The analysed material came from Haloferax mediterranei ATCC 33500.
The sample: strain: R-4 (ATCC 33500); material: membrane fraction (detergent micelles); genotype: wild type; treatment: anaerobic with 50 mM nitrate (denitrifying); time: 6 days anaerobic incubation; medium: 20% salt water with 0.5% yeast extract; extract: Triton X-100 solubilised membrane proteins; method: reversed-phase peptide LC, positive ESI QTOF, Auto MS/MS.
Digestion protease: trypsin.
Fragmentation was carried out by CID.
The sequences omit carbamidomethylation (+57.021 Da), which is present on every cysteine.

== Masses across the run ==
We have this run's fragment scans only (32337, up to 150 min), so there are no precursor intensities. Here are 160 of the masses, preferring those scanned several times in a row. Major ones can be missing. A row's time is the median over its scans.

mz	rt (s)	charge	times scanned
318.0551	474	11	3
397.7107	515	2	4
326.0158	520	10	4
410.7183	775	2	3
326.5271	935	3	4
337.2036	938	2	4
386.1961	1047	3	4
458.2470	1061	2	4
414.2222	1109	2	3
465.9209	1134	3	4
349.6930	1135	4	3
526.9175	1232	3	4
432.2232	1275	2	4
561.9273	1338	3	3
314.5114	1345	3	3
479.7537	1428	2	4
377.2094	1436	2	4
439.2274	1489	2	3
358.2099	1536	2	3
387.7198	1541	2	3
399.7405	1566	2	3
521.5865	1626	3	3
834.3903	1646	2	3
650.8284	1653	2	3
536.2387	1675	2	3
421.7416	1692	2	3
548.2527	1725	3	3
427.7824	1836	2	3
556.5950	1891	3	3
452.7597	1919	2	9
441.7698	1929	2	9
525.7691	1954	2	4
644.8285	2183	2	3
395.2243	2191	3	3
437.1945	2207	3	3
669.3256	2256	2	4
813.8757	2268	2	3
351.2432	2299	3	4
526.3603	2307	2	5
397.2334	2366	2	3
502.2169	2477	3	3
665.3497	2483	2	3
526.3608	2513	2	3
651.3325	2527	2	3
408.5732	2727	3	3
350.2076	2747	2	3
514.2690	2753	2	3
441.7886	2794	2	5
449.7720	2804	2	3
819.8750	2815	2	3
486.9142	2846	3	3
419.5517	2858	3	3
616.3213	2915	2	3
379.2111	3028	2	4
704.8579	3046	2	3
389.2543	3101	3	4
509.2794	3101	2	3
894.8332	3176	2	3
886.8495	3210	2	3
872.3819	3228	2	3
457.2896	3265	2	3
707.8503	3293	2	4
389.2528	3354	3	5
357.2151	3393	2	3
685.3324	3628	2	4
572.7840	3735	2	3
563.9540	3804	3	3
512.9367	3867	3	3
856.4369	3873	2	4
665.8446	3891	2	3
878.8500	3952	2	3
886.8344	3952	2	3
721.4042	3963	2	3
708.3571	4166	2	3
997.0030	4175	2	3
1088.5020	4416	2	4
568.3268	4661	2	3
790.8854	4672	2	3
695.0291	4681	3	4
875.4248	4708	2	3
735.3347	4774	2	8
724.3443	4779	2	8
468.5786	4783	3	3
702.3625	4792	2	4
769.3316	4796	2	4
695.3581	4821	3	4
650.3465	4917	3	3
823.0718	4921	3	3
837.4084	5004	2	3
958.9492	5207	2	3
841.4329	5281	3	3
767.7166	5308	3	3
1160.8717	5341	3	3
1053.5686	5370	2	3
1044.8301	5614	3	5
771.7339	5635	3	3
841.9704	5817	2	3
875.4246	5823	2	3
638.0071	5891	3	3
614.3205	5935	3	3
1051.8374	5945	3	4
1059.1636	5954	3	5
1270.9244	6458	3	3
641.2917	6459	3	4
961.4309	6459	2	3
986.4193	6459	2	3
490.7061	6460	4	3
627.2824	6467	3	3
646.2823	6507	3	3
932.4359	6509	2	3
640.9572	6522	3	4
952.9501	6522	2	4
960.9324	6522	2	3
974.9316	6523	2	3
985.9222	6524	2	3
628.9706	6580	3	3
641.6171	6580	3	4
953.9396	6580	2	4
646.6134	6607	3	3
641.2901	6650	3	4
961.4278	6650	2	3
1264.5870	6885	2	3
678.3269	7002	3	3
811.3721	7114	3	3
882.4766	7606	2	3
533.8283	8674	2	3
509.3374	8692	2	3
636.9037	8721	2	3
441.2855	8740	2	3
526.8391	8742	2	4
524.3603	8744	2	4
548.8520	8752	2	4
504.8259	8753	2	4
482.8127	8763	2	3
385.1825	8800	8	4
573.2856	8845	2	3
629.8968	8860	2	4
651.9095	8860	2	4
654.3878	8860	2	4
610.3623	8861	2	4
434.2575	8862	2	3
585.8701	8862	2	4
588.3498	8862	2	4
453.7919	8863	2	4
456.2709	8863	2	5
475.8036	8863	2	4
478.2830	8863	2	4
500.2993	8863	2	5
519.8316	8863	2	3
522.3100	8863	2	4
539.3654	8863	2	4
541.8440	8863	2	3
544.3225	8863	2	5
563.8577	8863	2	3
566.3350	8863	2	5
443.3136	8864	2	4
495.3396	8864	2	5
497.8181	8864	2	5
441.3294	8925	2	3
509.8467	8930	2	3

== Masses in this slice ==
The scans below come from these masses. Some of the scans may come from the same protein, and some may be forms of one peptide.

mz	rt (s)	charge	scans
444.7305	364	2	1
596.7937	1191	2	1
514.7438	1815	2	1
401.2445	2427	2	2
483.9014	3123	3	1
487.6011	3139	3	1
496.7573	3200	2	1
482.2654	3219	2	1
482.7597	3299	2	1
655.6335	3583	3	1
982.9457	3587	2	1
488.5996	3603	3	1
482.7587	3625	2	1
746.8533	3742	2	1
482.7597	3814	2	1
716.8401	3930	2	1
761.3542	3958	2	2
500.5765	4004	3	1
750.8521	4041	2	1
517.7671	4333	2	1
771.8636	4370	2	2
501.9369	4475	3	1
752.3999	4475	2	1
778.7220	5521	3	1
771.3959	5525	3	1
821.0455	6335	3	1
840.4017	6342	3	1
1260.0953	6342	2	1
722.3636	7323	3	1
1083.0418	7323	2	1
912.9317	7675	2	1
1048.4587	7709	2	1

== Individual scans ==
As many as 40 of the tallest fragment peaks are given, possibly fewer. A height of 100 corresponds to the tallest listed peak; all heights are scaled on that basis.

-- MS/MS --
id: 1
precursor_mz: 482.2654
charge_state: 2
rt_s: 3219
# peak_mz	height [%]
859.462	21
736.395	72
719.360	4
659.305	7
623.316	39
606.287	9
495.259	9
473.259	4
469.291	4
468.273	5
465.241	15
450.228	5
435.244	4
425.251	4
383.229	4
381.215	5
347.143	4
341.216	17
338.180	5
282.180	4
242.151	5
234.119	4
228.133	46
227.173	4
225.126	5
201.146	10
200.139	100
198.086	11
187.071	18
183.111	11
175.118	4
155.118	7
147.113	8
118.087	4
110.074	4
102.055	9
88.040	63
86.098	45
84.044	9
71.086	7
Assignments:
ion	m/z
y1	147.113
y3	381.215
y4	495.259
y5	623.316
y6	736.395
y7^2	425.251
b2	228.133
b3	341.216
y5-NH3	606.287
y6-NH3	719.360
a2	200.139
precursor-H2O^2	473.259
int LQ	242.151
imm Q-NH3	84.044
imm L/I	86.098
Putative peptide: NLLQNFSK 0.99

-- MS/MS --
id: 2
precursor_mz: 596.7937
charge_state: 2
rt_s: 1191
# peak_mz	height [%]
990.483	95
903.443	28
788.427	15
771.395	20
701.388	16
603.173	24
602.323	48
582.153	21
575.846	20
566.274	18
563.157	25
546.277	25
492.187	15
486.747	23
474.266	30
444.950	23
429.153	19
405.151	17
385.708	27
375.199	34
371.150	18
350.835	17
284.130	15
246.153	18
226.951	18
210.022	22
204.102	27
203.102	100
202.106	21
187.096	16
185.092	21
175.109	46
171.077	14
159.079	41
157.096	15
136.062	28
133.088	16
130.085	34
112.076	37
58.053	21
Assignments:
ion	m/z
y2	246.153
y3	375.199
y4	474.266
y5	602.323
y6	701.388
y7	788.427
y8	903.443
y9	990.483
y10^2	546.277
b2	203.102
b5	492.187
y7-NH3	771.395
y7-H2O^2	385.708
y9-H2O^2	486.747
b2-H2O	185.092
a2	175.109
Putative peptide: TTSDSVQVEAR 0.99

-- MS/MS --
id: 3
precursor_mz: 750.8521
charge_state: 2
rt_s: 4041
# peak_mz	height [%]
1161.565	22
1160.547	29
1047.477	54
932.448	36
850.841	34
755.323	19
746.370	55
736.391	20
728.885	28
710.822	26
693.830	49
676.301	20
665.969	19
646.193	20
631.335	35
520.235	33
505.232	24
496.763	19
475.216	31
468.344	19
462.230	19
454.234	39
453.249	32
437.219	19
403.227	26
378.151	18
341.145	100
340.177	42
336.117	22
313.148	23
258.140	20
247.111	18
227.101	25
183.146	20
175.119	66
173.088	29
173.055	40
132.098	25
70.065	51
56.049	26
Assignments:
ion	m/z
y1	175.119
y3	403.227
y5	631.335
y6	746.370
y7	932.448
y8	1047.477
y9	1160.547
y11^2	693.830
b4	341.145
b5	454.234
b7	755.323
a4	313.148
int PQ[+0.9840]	227.101
imm P	70.065
Putative peptide: GGPQ[+0.9840]IDWDVEVER 0.98

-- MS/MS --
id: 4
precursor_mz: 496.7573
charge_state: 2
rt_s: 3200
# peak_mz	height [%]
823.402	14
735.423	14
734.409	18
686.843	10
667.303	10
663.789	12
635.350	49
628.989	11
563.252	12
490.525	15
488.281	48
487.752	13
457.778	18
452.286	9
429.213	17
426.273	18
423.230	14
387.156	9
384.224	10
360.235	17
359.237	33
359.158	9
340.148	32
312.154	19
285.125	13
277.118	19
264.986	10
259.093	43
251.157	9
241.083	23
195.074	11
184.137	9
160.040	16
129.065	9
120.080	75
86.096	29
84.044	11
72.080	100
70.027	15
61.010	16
Assignments:
ion	m/z
y3	359.237
y4	488.281
y5	635.350
y6	734.409
b2	259.093
y7-H2O^2	423.230
b2-H2O	241.083
b3-H2O	340.148
precursor-H2O^2	487.752
int FQ[+0.9840]	277.118
imm V	72.080
imm E-H2O	84.044
imm L/I	86.096
imm F	120.080
Putative peptide: EEVFQ[+0.9840]ALR 0.98

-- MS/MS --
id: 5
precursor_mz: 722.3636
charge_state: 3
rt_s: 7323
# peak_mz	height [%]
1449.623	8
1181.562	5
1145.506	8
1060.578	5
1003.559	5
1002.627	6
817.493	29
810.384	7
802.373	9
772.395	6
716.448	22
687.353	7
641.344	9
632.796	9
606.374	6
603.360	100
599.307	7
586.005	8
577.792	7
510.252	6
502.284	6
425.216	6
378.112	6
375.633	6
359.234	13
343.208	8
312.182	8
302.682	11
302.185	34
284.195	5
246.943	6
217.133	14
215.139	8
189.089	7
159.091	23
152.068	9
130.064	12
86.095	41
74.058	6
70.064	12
Assignments:
ion	m/z
y3	359.234
y5	603.360
y5^2	302.185
y6	716.448
y7	817.493
y8	1003.559
y8^2	502.284
y9	1060.578
b6	641.344
b7	772.395
b13	1449.623
y14-H2O^2	810.384
b5-H2O	510.252
a2	189.089
int MMD	378.112
int PTLLMM	687.353
imm P	70.064
imm T	74.058
imm L/I	86.095
imm W	159.091
Putative peptide: SEPTLLMMDSGWTIPFIAR 0.90

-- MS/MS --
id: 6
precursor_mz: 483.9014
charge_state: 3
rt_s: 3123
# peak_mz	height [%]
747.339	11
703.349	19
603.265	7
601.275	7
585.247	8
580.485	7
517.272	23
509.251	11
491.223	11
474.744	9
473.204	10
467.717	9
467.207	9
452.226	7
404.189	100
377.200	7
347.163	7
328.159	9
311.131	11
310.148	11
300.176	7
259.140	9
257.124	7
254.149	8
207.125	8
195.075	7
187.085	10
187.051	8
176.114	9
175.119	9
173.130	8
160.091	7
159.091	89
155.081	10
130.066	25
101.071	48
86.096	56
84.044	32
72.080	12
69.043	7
Assignments:
ion	m/z
y1	175.119
y3	347.163
y4	404.189
y5	517.272
y5^2	259.140
y6	703.349
b3	328.159
b4	491.223
b6	747.339
b3-H2O	310.148
b3-NH3	311.131
b5-H2O	601.275
a1	101.071
int QQ	257.124
imm Q-NH3	84.044
imm L/I	86.096
imm W	159.091
Putative peptide: QAQYQQWLGGDR 0.99

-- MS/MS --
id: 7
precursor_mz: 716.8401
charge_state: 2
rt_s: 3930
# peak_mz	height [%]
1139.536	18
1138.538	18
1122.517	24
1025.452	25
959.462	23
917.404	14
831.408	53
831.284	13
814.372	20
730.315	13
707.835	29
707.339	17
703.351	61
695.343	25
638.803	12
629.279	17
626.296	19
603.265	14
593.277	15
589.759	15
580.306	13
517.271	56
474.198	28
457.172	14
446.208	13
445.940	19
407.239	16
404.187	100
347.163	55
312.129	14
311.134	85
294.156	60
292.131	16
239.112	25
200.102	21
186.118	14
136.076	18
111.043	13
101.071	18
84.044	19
Against scan 6, this peptide measures about 17.02 Da lighter. Shared peaks include scan 6's y3, y4, y5 and y6. Shifted by that mass: that scan's b3 to 311.134, b4 to 474.198, b6 to 730.315.
Assignments:
ion	m/z
y3	347.163
y4	404.187
y5	517.271
y6	703.351
y7	831.408
y8	959.462
y9	1122.517
b3	311.134
b4	474.198
b6	730.315
y7-NH3	814.372
b4-NH3	457.172
a1	84.044
precursor-H2O^2	707.835
int AQ	200.102
int QY	292.131
imm Q	101.071
imm Y	136.076
Putative peptide: [-17.0265]-QAQYQQWLGGDR 0.90

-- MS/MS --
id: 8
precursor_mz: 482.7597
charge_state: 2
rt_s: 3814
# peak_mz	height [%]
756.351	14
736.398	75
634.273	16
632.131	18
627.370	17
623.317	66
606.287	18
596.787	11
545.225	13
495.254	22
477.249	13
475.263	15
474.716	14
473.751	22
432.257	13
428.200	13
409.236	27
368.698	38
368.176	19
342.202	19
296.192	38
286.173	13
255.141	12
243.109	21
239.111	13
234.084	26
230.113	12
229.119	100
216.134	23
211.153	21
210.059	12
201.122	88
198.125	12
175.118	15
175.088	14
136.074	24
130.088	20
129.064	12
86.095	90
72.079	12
Assignments:
ion	m/z
y4	495.254
y5	623.317
y6	736.398
y6^2	368.698
b2	229.119
b3	342.202
y1-NH3	130.088
y2-H2O	216.134
y4-H2O	477.249
y5-NH3	606.287
a2	201.122
precursor-H2O^2	473.751
int QN	243.109
imm L/I	86.095
Putative peptide: N[+0.9840]LLQNFSK 0.35

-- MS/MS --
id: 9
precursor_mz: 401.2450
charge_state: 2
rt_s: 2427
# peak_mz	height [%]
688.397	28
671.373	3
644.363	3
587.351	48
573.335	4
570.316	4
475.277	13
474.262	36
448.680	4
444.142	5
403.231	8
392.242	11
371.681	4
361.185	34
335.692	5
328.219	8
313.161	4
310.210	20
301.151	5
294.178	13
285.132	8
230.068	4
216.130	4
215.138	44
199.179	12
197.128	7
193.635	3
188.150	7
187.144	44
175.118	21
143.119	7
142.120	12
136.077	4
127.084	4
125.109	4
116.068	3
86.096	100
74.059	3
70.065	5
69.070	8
Assignments:
ion	m/z
y1	175.118
y3	361.185
y4	474.262
y5	587.351
y5^2	294.178
y6	688.397
b2	215.138
b3	328.219
y5-NH3	570.316
y6-NH3	671.373
y6-H2O^2	335.692
b2-H2O	197.128
b3-H2O	310.210
a2	187.144
precursor-H2O^2	392.242
imm T	74.059
imm L/I	86.096
a2 isotope	188.150
Putative peptide: ITIIGER 0.99

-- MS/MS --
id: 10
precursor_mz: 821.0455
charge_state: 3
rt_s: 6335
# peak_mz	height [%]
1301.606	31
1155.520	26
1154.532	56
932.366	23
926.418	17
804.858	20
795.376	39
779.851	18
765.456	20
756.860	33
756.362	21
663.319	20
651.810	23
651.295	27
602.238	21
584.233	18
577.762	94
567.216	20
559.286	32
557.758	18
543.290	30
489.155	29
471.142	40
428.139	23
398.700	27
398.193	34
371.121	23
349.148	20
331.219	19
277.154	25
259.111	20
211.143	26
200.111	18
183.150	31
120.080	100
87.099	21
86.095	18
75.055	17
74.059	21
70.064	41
Assignments:
ion	m/z
y6	795.376
y6^2	398.193
y9	1154.532
y9^2	577.762
y10	1301.606
y10^2	651.295
y12^2	756.362
b5	489.155
b6	602.238
b5-H2O	471.142
b6-H2O	584.233
b9-H2O	932.366
int PL-CO	183.150
int PL	211.143
int LY	277.154
int YGQ	349.148
imm P	70.064
imm T	74.059
imm L/I	86.095
imm F	120.080
y12^2 isotope	756.860
Putative peptide: [+43.0058]-GTDGDLYGQPLFPDFPTMQYR 0.25

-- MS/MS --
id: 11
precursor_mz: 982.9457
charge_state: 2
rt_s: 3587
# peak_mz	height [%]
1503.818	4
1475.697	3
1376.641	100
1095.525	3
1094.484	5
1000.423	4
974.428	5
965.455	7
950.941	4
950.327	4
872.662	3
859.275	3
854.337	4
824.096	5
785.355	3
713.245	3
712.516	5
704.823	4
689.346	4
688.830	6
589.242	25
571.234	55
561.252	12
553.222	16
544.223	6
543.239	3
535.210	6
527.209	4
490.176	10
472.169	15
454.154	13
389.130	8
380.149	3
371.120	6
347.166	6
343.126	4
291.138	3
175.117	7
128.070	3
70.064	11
Assignments:
ion	m/z
y1	175.117
y3	347.166
y8	965.455
y12	1376.641
y12^2	688.830
y13	1475.697
b4	389.130
b5	490.176
b6	589.242
b10	1000.423
b4-H2O	371.120
b5-H2O	472.169
b6-H2O	571.234
b9-NH3	854.337
a6	561.252
precursor-NH3^2	974.428
imm P	70.064
Putative peptide: N[+0.9840]GDTTVPNAEFTLQEGDR 0.85

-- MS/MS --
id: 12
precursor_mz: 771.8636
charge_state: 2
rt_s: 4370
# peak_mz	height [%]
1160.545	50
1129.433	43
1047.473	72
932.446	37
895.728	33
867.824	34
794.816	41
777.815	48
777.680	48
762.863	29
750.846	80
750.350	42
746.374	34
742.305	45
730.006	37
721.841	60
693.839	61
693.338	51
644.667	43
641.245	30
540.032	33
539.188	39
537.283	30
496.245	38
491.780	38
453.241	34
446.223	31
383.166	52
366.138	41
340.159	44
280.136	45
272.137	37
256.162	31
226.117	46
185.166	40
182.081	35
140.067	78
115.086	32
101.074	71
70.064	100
Relative to scan 3, the neutral mass is about 42.02 Da heavier. The peaks in common include scan 3's y6, y7, y8 and y9. Moved by the same mass: scan 3's b4 to 383.166, b5 to 496.245.
Assignments:
ion	m/z
y6	746.374
y7	932.446
y8	1047.473
y9	1160.545
y11^2	693.338
y12^2	721.841
b4	383.166
b5	496.245
b4-NH3	366.138
precursor-H2O^2	762.863
imm P	70.064
y11^2 isotope	693.839
Putative peptide: [+43.0058]-GGPQIDWDVEVER 0.80

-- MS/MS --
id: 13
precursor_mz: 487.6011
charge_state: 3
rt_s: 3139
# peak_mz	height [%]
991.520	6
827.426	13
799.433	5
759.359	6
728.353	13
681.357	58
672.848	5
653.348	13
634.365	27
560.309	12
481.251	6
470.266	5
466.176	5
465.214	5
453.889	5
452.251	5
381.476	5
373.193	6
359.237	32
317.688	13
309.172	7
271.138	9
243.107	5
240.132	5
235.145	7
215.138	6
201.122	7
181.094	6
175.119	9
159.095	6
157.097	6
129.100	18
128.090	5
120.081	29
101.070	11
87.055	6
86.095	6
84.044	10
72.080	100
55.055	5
Assignments:
ion	m/z
y1	175.119
y3	359.237
y5	634.365
y5^2	317.688
y8	991.520
y9^2	560.309
y12^2	681.357
b2	157.097
b3	271.138
b5	470.266
b7	728.353
b8	827.426
y5-NH3^2	309.172
y12-NH3^2	672.848
a2	129.100
int GNA	243.107
imm V	72.080
imm E-H2O	84.044
imm L/I	86.095
imm N	87.055
imm Q	101.070
imm F	120.081
Putative peptide: VGNAKEEVFQALR 0.99

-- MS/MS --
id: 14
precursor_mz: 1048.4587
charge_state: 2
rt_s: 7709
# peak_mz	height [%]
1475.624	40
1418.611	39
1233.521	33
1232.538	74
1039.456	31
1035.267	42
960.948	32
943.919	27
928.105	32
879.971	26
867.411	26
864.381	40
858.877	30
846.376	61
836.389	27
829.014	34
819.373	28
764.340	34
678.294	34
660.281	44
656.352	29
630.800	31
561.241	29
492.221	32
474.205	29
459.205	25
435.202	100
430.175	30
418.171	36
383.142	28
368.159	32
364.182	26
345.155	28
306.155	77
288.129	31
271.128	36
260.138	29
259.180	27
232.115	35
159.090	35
Assignments:
ion	m/z
y2	368.159
y9	1232.538
y10	1418.611
y11	1475.624
b3	435.202
b5	678.294
b6	864.381
b5-H2O	660.281
b6-H2O	846.376
a2	306.155
a6	836.389
precursor-H2O^2	1039.456
int TWG	345.155
int FTWG	492.221
imm W	159.090
Putative peptide: WFTWGWPEDWHVTWY 0.80

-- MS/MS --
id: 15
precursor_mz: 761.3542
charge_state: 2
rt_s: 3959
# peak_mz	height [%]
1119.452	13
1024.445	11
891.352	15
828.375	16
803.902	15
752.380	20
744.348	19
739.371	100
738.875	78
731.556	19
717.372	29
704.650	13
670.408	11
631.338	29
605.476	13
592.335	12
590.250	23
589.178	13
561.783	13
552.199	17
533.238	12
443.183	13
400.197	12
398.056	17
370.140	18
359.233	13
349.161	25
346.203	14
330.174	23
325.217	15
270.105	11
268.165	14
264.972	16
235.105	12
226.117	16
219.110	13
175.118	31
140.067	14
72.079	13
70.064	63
Assignments: no assignments
Putative peptide: unassigned

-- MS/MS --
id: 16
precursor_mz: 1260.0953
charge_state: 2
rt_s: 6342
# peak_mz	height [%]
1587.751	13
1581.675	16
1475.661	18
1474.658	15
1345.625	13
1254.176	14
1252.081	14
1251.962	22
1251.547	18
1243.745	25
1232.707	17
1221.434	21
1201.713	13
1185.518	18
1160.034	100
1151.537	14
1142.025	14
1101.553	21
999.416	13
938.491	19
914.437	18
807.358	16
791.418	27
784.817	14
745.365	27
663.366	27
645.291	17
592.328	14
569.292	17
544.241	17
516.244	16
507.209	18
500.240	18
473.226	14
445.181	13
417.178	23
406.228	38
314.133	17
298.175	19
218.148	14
Assignments:
ion	m/z
y2	218.148
y4	406.228
y6	592.328
y7	663.366
y8	791.418
y9	938.491
y10	1101.553
y12	1345.625
y13	1474.658
y14	1587.751
y21^2	1160.034
b3	298.175
b6	645.291
b14	1581.675
b9-H2O	914.437
int PSE	314.133
int PSEMV	544.241
y13 isotope	1475.661
Putative peptide: SLPSEMVSTIEDEYFQASVSTAK 0.99

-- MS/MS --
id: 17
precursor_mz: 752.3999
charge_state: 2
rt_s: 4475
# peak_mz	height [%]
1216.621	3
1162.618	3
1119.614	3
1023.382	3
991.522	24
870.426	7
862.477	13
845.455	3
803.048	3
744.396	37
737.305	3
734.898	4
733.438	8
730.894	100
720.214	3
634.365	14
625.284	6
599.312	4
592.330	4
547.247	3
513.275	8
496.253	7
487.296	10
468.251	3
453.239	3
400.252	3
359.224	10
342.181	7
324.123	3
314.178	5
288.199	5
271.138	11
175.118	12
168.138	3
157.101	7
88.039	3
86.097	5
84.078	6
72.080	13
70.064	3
Relative to scan 13, this peptide measures about 43.00 Da heavier. The peaks in common include scan 13's b3, y1, y5 and y8. Shifted by that mass: that scan's b5 to 513.275, b8 to 870.426.
Assignments:
ion	m/z
y1	175.118
y2	288.199
y4	487.296
y5	634.365
y6	733.438
y7	862.477
y8	991.522
y9	1162.618
b3	271.138
b4	342.181
b5	513.275
b8	870.426
y7-NH3	845.455
y10-NH3	1216.621
b5-NH3	496.253
b6-NH3	625.284
a4	314.178
imm V	72.080
imm L/I	86.097
Putative peptide: VGNAK[+43.0058]EEVFQALR 0.90

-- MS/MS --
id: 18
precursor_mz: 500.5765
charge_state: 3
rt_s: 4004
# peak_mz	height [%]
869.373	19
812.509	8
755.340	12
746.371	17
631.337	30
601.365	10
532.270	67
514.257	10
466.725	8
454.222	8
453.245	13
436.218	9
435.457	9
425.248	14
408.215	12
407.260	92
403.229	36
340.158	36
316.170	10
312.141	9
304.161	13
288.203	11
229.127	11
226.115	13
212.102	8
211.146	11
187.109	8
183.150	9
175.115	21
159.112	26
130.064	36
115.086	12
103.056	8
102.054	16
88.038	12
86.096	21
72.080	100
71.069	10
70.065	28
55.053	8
Against scan 3, this peptide measures about 0.98 Da lighter. Shared peaks include that scan's y1, y3, y5 and y6. Shifted by that mass: that scan's b4 to 340.158, b5 to 453.245.
Assignments:
ion	m/z
y1	175.115
y2	304.161
y3	403.229
y4	532.270
y5	631.337
y5^2	316.170
y6	746.371
y7^2	466.725
b3	212.102
b4	340.158
b5	453.245
b8	869.373
y4-H2O	514.257
b5-NH3	436.218
a5	425.248
int PQ	226.115
imm P	70.065
imm V	72.080
imm L/I	86.096
imm D	88.038
imm E	102.054
Putative peptide: GGPQIDWDVEVER 0.99

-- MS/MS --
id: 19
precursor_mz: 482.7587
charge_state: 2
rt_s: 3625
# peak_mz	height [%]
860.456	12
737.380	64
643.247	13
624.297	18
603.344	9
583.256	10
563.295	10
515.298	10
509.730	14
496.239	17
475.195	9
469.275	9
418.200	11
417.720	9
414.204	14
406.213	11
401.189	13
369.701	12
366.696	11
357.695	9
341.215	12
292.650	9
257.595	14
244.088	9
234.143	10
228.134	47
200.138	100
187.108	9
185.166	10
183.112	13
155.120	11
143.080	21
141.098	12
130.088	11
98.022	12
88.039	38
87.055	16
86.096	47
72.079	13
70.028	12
Relative to scan 1, this peptide measures about 0.99 Da heavier. The peaks in common include scan 1's b2 and b3. Moved by the same mass: scan 1's y4 to 496.239, y5 to 624.297, y6 to 737.380.
Assignments:
ion	m/z
y2	234.143
y4	496.239
y5	624.297
y6	737.380
b2	228.134
b3	341.215
b4	469.275
y1-NH3	130.088
a1	87.055
a2	200.138
imm L/I	86.096
Putative peptide: NLLQN[+0.9840]FSK 0.90

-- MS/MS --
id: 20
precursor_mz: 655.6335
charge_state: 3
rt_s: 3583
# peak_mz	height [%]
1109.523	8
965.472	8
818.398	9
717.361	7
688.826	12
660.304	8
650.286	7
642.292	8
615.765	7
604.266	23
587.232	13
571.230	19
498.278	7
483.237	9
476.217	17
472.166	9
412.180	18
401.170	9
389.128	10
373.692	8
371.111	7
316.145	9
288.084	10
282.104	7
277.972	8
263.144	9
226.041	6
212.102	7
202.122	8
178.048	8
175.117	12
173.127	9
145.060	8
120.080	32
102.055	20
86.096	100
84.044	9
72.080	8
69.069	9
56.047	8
Same neutral mass as scan 11, in a different charge state and at about the same time. Shared peaks include scan 11's b4, y1, y8 and y12^2.
Assignments:
ion	m/z
y1	175.117
y4	476.217
y5	604.266
y6	717.361
y7	818.398
y8	965.472
y8^2	483.237
y12^2	688.826
b3	288.084
b4	389.128
y5-NH3	587.232
b5-H2O	472.166
b6-H2O	571.230
a2	145.060
int PN	212.102
int PNAE	412.180
imm V	72.080
imm E-H2O	84.044
imm L/I	86.096
imm E	102.055
imm F	120.080
Putative peptide: N[+0.9840]GDTTVPNAEFTLQEGDR 0.95

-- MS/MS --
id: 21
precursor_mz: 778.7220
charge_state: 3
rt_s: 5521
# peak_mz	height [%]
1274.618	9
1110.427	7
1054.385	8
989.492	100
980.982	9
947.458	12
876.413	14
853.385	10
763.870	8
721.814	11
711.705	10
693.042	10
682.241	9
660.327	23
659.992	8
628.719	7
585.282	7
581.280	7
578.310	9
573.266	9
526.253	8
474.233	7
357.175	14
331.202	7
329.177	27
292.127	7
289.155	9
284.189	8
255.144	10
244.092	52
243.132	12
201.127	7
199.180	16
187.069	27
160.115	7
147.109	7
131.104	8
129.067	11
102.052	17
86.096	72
Assignments:
ion	m/z
y8	876.413
y9	947.458
y9^2	474.233
y18^2	989.492
b2	187.069
b3	244.092
b4	357.175
b12	1274.618
y11-H2O^2	578.310
y18-NH3^2	980.982
int AG	129.067
imm L/I	86.096
Putative peptide: DAGLPENITVEIIAGSQVTDNR with a sodium ion in place of a proton (+21.982 Da); the site is not settled 0.40

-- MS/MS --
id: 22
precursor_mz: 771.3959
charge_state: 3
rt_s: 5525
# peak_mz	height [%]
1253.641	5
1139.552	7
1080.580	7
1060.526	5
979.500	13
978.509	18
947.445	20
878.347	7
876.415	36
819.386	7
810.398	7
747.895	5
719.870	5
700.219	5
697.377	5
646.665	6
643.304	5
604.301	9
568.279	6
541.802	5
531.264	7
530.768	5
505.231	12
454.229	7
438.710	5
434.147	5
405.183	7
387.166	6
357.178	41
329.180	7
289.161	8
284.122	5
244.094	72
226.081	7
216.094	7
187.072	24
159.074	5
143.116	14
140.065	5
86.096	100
Assignments:
ion	m/z
y2	289.161
y4	505.231
y5	604.301
y7	819.386
y8	876.415
y8^2	438.710
y9	947.445
y10	1060.526
y10^2	530.768
y18^2	978.509
b2	187.072
b3	244.094
b4	357.178
b5	454.229
b8	810.398
b11	1139.552
y3-NH3	387.166
b3-H2O	226.081
a2	159.074
a3	216.094
a4	329.180
imm L/I	86.096
Putative peptide: DAGLPENITVEIIAGSQVTDNR 0.99

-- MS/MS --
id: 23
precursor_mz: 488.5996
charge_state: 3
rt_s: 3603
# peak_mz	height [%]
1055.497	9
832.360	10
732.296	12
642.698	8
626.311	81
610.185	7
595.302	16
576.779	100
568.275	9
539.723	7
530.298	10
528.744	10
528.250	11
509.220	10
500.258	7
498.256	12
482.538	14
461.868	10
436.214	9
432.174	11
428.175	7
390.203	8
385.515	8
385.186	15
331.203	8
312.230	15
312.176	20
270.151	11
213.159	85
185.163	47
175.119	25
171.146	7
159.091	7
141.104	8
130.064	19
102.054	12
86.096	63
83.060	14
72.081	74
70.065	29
Assignments:
ion	m/z
y1	175.119
y2	312.176
y3	498.256
y9	1055.497
y9^2	528.250
y10^2	576.779
y11^2	626.311
b2	213.159
b3	312.230
a2	185.163
int PGDGT	428.175
imm P	70.065
imm V	72.081
imm L/I	86.096
imm W	159.091
Putative peptide: IVVPGDGTNIWHR 0.99

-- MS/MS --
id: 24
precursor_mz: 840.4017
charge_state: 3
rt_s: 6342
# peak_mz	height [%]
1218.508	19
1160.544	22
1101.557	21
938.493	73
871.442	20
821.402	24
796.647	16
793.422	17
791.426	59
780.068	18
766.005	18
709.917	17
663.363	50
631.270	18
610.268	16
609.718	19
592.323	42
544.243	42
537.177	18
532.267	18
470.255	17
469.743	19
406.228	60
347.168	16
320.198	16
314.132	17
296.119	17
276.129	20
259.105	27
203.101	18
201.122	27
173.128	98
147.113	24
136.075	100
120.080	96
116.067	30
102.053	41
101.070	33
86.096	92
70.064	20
The same neutral mass as scan 16, at another charge and at about the same time. The peaks in common include that scan's y4, y6, y7, y8, y9 and y10.
Assignments:
ion	m/z
y1	147.113
y4	406.228
y6	592.323
y7	663.363
y8	791.426
y9	938.493
y9^2	469.743
y10	1101.557
b2	201.122
a2	173.128
int PSE	314.132
int FQA	347.168
int EDEY	537.177
int PSEMV	544.243
int PSEMVS	631.270
imm P	70.064
imm L/I	86.096
imm Q	101.070
imm E	102.053
imm F	120.080
imm Y	136.075
Putative peptide: SLPSEMVSTIEDEYFQASVSTAK 0.90

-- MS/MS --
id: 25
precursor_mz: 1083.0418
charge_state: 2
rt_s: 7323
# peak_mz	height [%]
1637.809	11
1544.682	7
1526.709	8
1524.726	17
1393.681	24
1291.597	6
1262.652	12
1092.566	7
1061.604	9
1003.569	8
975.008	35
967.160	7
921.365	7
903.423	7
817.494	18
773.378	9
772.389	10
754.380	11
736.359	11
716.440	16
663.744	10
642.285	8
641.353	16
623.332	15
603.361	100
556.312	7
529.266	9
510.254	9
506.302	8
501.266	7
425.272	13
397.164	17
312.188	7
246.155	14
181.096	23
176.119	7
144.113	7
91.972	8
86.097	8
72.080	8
The same neutral mass as scan 5, in a different charge state and at about the same time. Recurring here: scan 5's b6, b7, y5, y6, y7 and y8.
Assignments:
ion	m/z
y2	246.155
y4	506.302
y5	603.361
y6	716.440
y7	817.494
y8	1003.569
y11	1262.652
y12	1393.681
y13	1524.726
y14	1637.809
y17^2	975.008
b6	641.353
b7	772.389
b8	903.423
b4-H2O	397.164
b5-H2O	510.254
b6-H2O	623.332
b7-H2O	754.380
b14-H2O	1544.682
int PTL	312.188
int PTLL	425.272
int PTLLM	556.312
imm L/I	86.097
Putative peptide: SEPTLLMMDSGWTIPFIAR 0.99

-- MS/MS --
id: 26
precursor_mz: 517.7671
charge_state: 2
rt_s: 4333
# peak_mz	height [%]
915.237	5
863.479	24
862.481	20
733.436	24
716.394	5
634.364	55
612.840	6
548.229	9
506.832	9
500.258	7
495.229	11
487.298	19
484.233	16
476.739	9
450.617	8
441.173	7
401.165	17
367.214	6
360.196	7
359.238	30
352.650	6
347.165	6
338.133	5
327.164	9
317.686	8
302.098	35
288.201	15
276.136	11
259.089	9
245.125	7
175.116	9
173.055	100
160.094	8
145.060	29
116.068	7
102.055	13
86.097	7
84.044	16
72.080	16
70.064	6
Compared with scan 17, the neutral mass is about 469.27 Da lighter. Shared peaks include that scan's y1, y2, y4, y5, y6 and y7. Moved by the same mass: scan 17's b8 to 401.165 (b3 here).
Assignments:
ion	m/z
y1	175.116
y2	288.201
y3	359.238
y4	487.298
y5	634.364
y5^2	317.686
y6	733.436
y6^2	367.214
y7	862.481
b1	173.055
b2	302.098
b3	401.165
b4	548.229
a1	145.060
imm V	72.080
imm E-H2O	84.044
imm L/I	86.097
imm E	102.055
Putative peptide: [+43.0058]-EEVFQALR 0.90

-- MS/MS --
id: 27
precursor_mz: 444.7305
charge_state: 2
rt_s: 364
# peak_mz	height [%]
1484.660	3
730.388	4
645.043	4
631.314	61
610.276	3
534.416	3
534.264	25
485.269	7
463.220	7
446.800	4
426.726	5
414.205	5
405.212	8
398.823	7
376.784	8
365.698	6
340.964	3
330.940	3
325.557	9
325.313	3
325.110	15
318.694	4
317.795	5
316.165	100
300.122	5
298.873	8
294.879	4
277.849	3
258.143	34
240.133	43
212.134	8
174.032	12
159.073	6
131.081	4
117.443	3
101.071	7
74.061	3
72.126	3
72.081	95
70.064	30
Assignments:
ion	m/z
y4	463.220
y5	534.264
y6	631.314
y6^2	316.165
y7	730.388
y7^2	365.698
b3	258.143
b3-H2O	240.133
b7-NH3	610.276
a2	131.081
imm P	70.064
imm V	72.081
imm T	74.061
Putative peptide: GTVPANSSR 0.98

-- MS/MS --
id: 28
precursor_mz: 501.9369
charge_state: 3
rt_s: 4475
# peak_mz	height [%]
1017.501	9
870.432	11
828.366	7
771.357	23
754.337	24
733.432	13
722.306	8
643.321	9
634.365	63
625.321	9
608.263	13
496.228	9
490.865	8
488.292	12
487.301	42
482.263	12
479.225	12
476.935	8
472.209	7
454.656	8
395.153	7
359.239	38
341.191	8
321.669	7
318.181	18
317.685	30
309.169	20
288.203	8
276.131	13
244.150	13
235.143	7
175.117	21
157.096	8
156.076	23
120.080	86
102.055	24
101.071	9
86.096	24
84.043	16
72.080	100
The same neutral mass as scan 17, at another charge and at about the same time. Recurring here: that scan's b8, y1, y2, y4, y5 and y6.
Assignments:
ion	m/z
y1	175.117
y2	288.203
y3	359.239
y4	487.301
y4^2	244.150
y5	634.365
y5^2	317.685
y6	733.432
b2	157.096
b6^2	321.669
b7	771.357
b8	870.432
b9	1017.501
y5-NH3^2	309.169
b7-NH3	754.337
int FQ	276.131
imm V	72.080
imm E-H2O	84.043
imm L/I	86.096
imm Q	101.071
imm E	102.055
imm F	120.080
Putative peptide: VGNAK[+43.0058]EEVFQALR 0.65; [+43.0058]-VGNAKEEVFQALR 0.10

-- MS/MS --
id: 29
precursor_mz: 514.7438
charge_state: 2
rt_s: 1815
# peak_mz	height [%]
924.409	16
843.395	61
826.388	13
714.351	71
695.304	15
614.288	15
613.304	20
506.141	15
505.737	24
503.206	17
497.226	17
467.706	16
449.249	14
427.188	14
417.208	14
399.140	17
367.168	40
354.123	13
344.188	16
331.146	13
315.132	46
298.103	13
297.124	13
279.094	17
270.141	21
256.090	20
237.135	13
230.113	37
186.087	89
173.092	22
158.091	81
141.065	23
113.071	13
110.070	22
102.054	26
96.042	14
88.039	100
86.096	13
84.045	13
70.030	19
Assignments:
ion	m/z
y2	230.113
y3	367.168
y5	613.304
y6	714.351
y7	843.395
b2	186.087
b3	315.132
b3-H2O	297.124
b3-NH3	298.103
a2	158.091
precursor-H2O^2	505.737
int VH	237.135
imm E-H2O	84.045
imm E	102.054
imm H	110.070
Putative peptide: NAETFVHPN 0.99

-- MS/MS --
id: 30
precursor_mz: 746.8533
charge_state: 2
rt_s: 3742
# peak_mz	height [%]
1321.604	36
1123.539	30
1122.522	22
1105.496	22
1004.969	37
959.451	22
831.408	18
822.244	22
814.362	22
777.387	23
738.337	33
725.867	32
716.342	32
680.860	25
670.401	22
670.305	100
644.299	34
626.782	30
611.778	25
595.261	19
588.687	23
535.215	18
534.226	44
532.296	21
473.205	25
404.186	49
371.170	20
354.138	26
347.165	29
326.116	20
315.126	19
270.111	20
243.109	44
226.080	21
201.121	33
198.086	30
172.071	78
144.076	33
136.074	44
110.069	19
Relative to scan 6, the neutral mass is about 43.01 Da heavier. The peaks in common include scan 6's y3 and y4. Shifted by that mass: scan 6's b3 to 371.170, b4 to 534.226.
Assignments:
ion	m/z
y3	347.165
y4	404.186
y7	831.408
y8	959.451
y9	1122.522
y11	1321.604
b1	172.071
b2	243.109
b3	371.170
b4	534.226
y9-NH3	1105.496
b2-NH3	226.080
b3-NH3	354.138
a1	144.076
precursor-NH3^2	738.337
imm Y	136.074
Putative peptide: [+43.0058]-QAQYQQWLGGDR 0.90

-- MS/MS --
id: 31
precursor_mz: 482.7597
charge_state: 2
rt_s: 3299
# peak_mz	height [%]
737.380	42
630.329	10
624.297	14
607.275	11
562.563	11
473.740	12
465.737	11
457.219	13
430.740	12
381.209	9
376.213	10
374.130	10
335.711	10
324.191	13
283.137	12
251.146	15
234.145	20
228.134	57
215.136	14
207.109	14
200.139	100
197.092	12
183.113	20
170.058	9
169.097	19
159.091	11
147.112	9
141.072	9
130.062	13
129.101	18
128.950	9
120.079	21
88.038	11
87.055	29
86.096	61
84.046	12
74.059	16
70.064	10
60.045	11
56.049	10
The same precursor as scan 19, but 5 min earlier. The peaks in common include scan 19's b2, y2, y5 and y6.
Assignments:
ion	m/z
y1	147.112
y2	234.145
y3	381.209
y5	624.297
y6	737.380
b2	228.134
y1-H2O	129.101
y5-NH3	607.275
b3-NH3	324.191
a1	87.055
a2	200.139
imm S	60.045
imm Q-NH3	84.046
imm L/I	86.096
imm F	120.079
Putative peptide: NLLQN[+0.9840]FSK 0.80; NLLQ[+0.9840]NFSK 0.15

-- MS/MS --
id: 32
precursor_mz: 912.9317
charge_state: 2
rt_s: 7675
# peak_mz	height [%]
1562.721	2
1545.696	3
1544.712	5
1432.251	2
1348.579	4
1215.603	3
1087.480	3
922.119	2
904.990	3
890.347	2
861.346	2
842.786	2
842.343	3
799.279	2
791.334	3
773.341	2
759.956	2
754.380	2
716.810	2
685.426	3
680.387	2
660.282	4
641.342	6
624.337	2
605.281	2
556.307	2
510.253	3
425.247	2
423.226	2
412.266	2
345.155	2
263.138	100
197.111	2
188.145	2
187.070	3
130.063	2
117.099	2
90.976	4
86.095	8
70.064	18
Assignments:
ion	m/z
y2	263.138
b6	641.342
b12	1348.579
b14	1562.721
b5-H2O	510.253
b7-H2O	754.380
b10-H2O	1087.480
b14-H2O	1544.712
int GWT	345.155
imm P	70.064
imm L/I	86.095
Putative peptide: SEPTLLMMDSGWTIPF 0.60

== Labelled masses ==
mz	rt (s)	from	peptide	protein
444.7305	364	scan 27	GTVPANSSR	Uncharacterized protein (I3RAE2)
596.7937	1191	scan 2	TTSDSVQVEAR	Uncharacterized protein (I3RAE2)
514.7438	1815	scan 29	NAETFVHPN	kefC
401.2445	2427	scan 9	ITIIGER	kefC
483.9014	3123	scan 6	QAQYQQWLGGDR	rbsB-2
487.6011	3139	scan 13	VGNAKEEVFQALR	rbsB-2
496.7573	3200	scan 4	EEVFQ[+0.9840]ALR	rbsB-2
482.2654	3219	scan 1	NLLQNFSK	rbsB-2
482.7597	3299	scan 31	NLLQN[+0.9840]FSK (site uncertain)	rbsB-2
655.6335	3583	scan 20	N[+0.9840]GDTTVPNAEFTLQEGDR	kefC
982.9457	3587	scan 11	N[+0.9840]GDTTVPNAEFTLQEGDR	kefC
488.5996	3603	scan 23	IVVPGDGTNIWHR	Epimerase (I3R2V3)
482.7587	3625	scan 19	NLLQN[+0.9840]FSK	rbsB-2
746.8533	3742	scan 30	[+43.0058]-QAQYQQWLGGDR	rbsB-2
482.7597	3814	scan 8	N[+0.9840]LLQNFSK (only a guess)	rbsB-2, if the peptide is right
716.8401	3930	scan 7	[-17.0265]-QAQYQQWLGGDR	rbsB-2
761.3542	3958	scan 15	not assigned	-
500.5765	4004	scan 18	GGPQIDWDVEVER	Uncharacterized protein (I3RAE2)
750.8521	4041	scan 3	GGPQ[+0.9840]IDWDVEVER	Uncharacterized protein (I3RAE2)
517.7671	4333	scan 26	[+43.0058]-EEVFQALR	rbsB-2
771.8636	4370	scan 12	[+43.0058]-GGPQIDWDVEVER (uncertain)	Uncharacterized protein (I3RAE2), if the peptide is right
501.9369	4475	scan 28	VGNAK[+43.0058]EEVFQALR (uncertain)	rbsB-2, if the peptide is right
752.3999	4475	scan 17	VGNAK[+43.0058]EEVFQALR	rbsB-2
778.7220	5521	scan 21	DAGLPENITVEIIAGSQVTDNR + a sodium ion in place of a proton (+21.982 Da) (site open) (only a guess)	rbsB-2, if the peptide is right
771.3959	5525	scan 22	DAGLPENITVEIIAGSQVTDNR	rbsB-2
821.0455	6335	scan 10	[+43.0058]-GTDGDLYGQPLFPDFPTMQYR (only a guess)	rbsB-2, if the peptide is right
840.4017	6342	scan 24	SLPSEMVSTIEDEYFQASVSTAK	rbsB-2
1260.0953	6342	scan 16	SLPSEMVSTIEDEYFQASVSTAK	rbsB-2
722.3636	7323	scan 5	SEPTLLMMDSGWTIPFIAR	rbsB-2
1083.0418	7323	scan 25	SEPTLLMMDSGWTIPFIAR	rbsB-2
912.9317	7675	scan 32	SEPTLLMMDSGWTIPF (uncertain)	rbsB-2, if the peptide is right
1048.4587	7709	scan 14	WFTWGWPEDWHVTWY (uncertain)	Uncharacterized protein (I3RAE2), if the peptide is right

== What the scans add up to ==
- Scans 1, 4, 5, 6, 7, 13, 16, 17, 19, 22, 24, 25, 26, 30 and 31: 7 peptides of Extracellular solute-binding protein (rbsB-2, I3R826). These scans cover residues 74-170 of its 511 residues. Scans 8, 10, 21, 28 and 32 may belong here too.
- Scans 2, 3, 18 and 27: 3 peptides of Uncharacterized protein (HFX_6075, I3RAE2). These scans cover residues 9-17, 42-54 and 69-79 of its 84 residues. Scans 12 and 14 may belong here too.
- Scans 9, 11, 20 and 29: 3 peptides of NAD-dependent epimerase/dehydratase family protein (kefC, I3R641). These scans cover residues 598-622 and 627-635 of its 635 residues.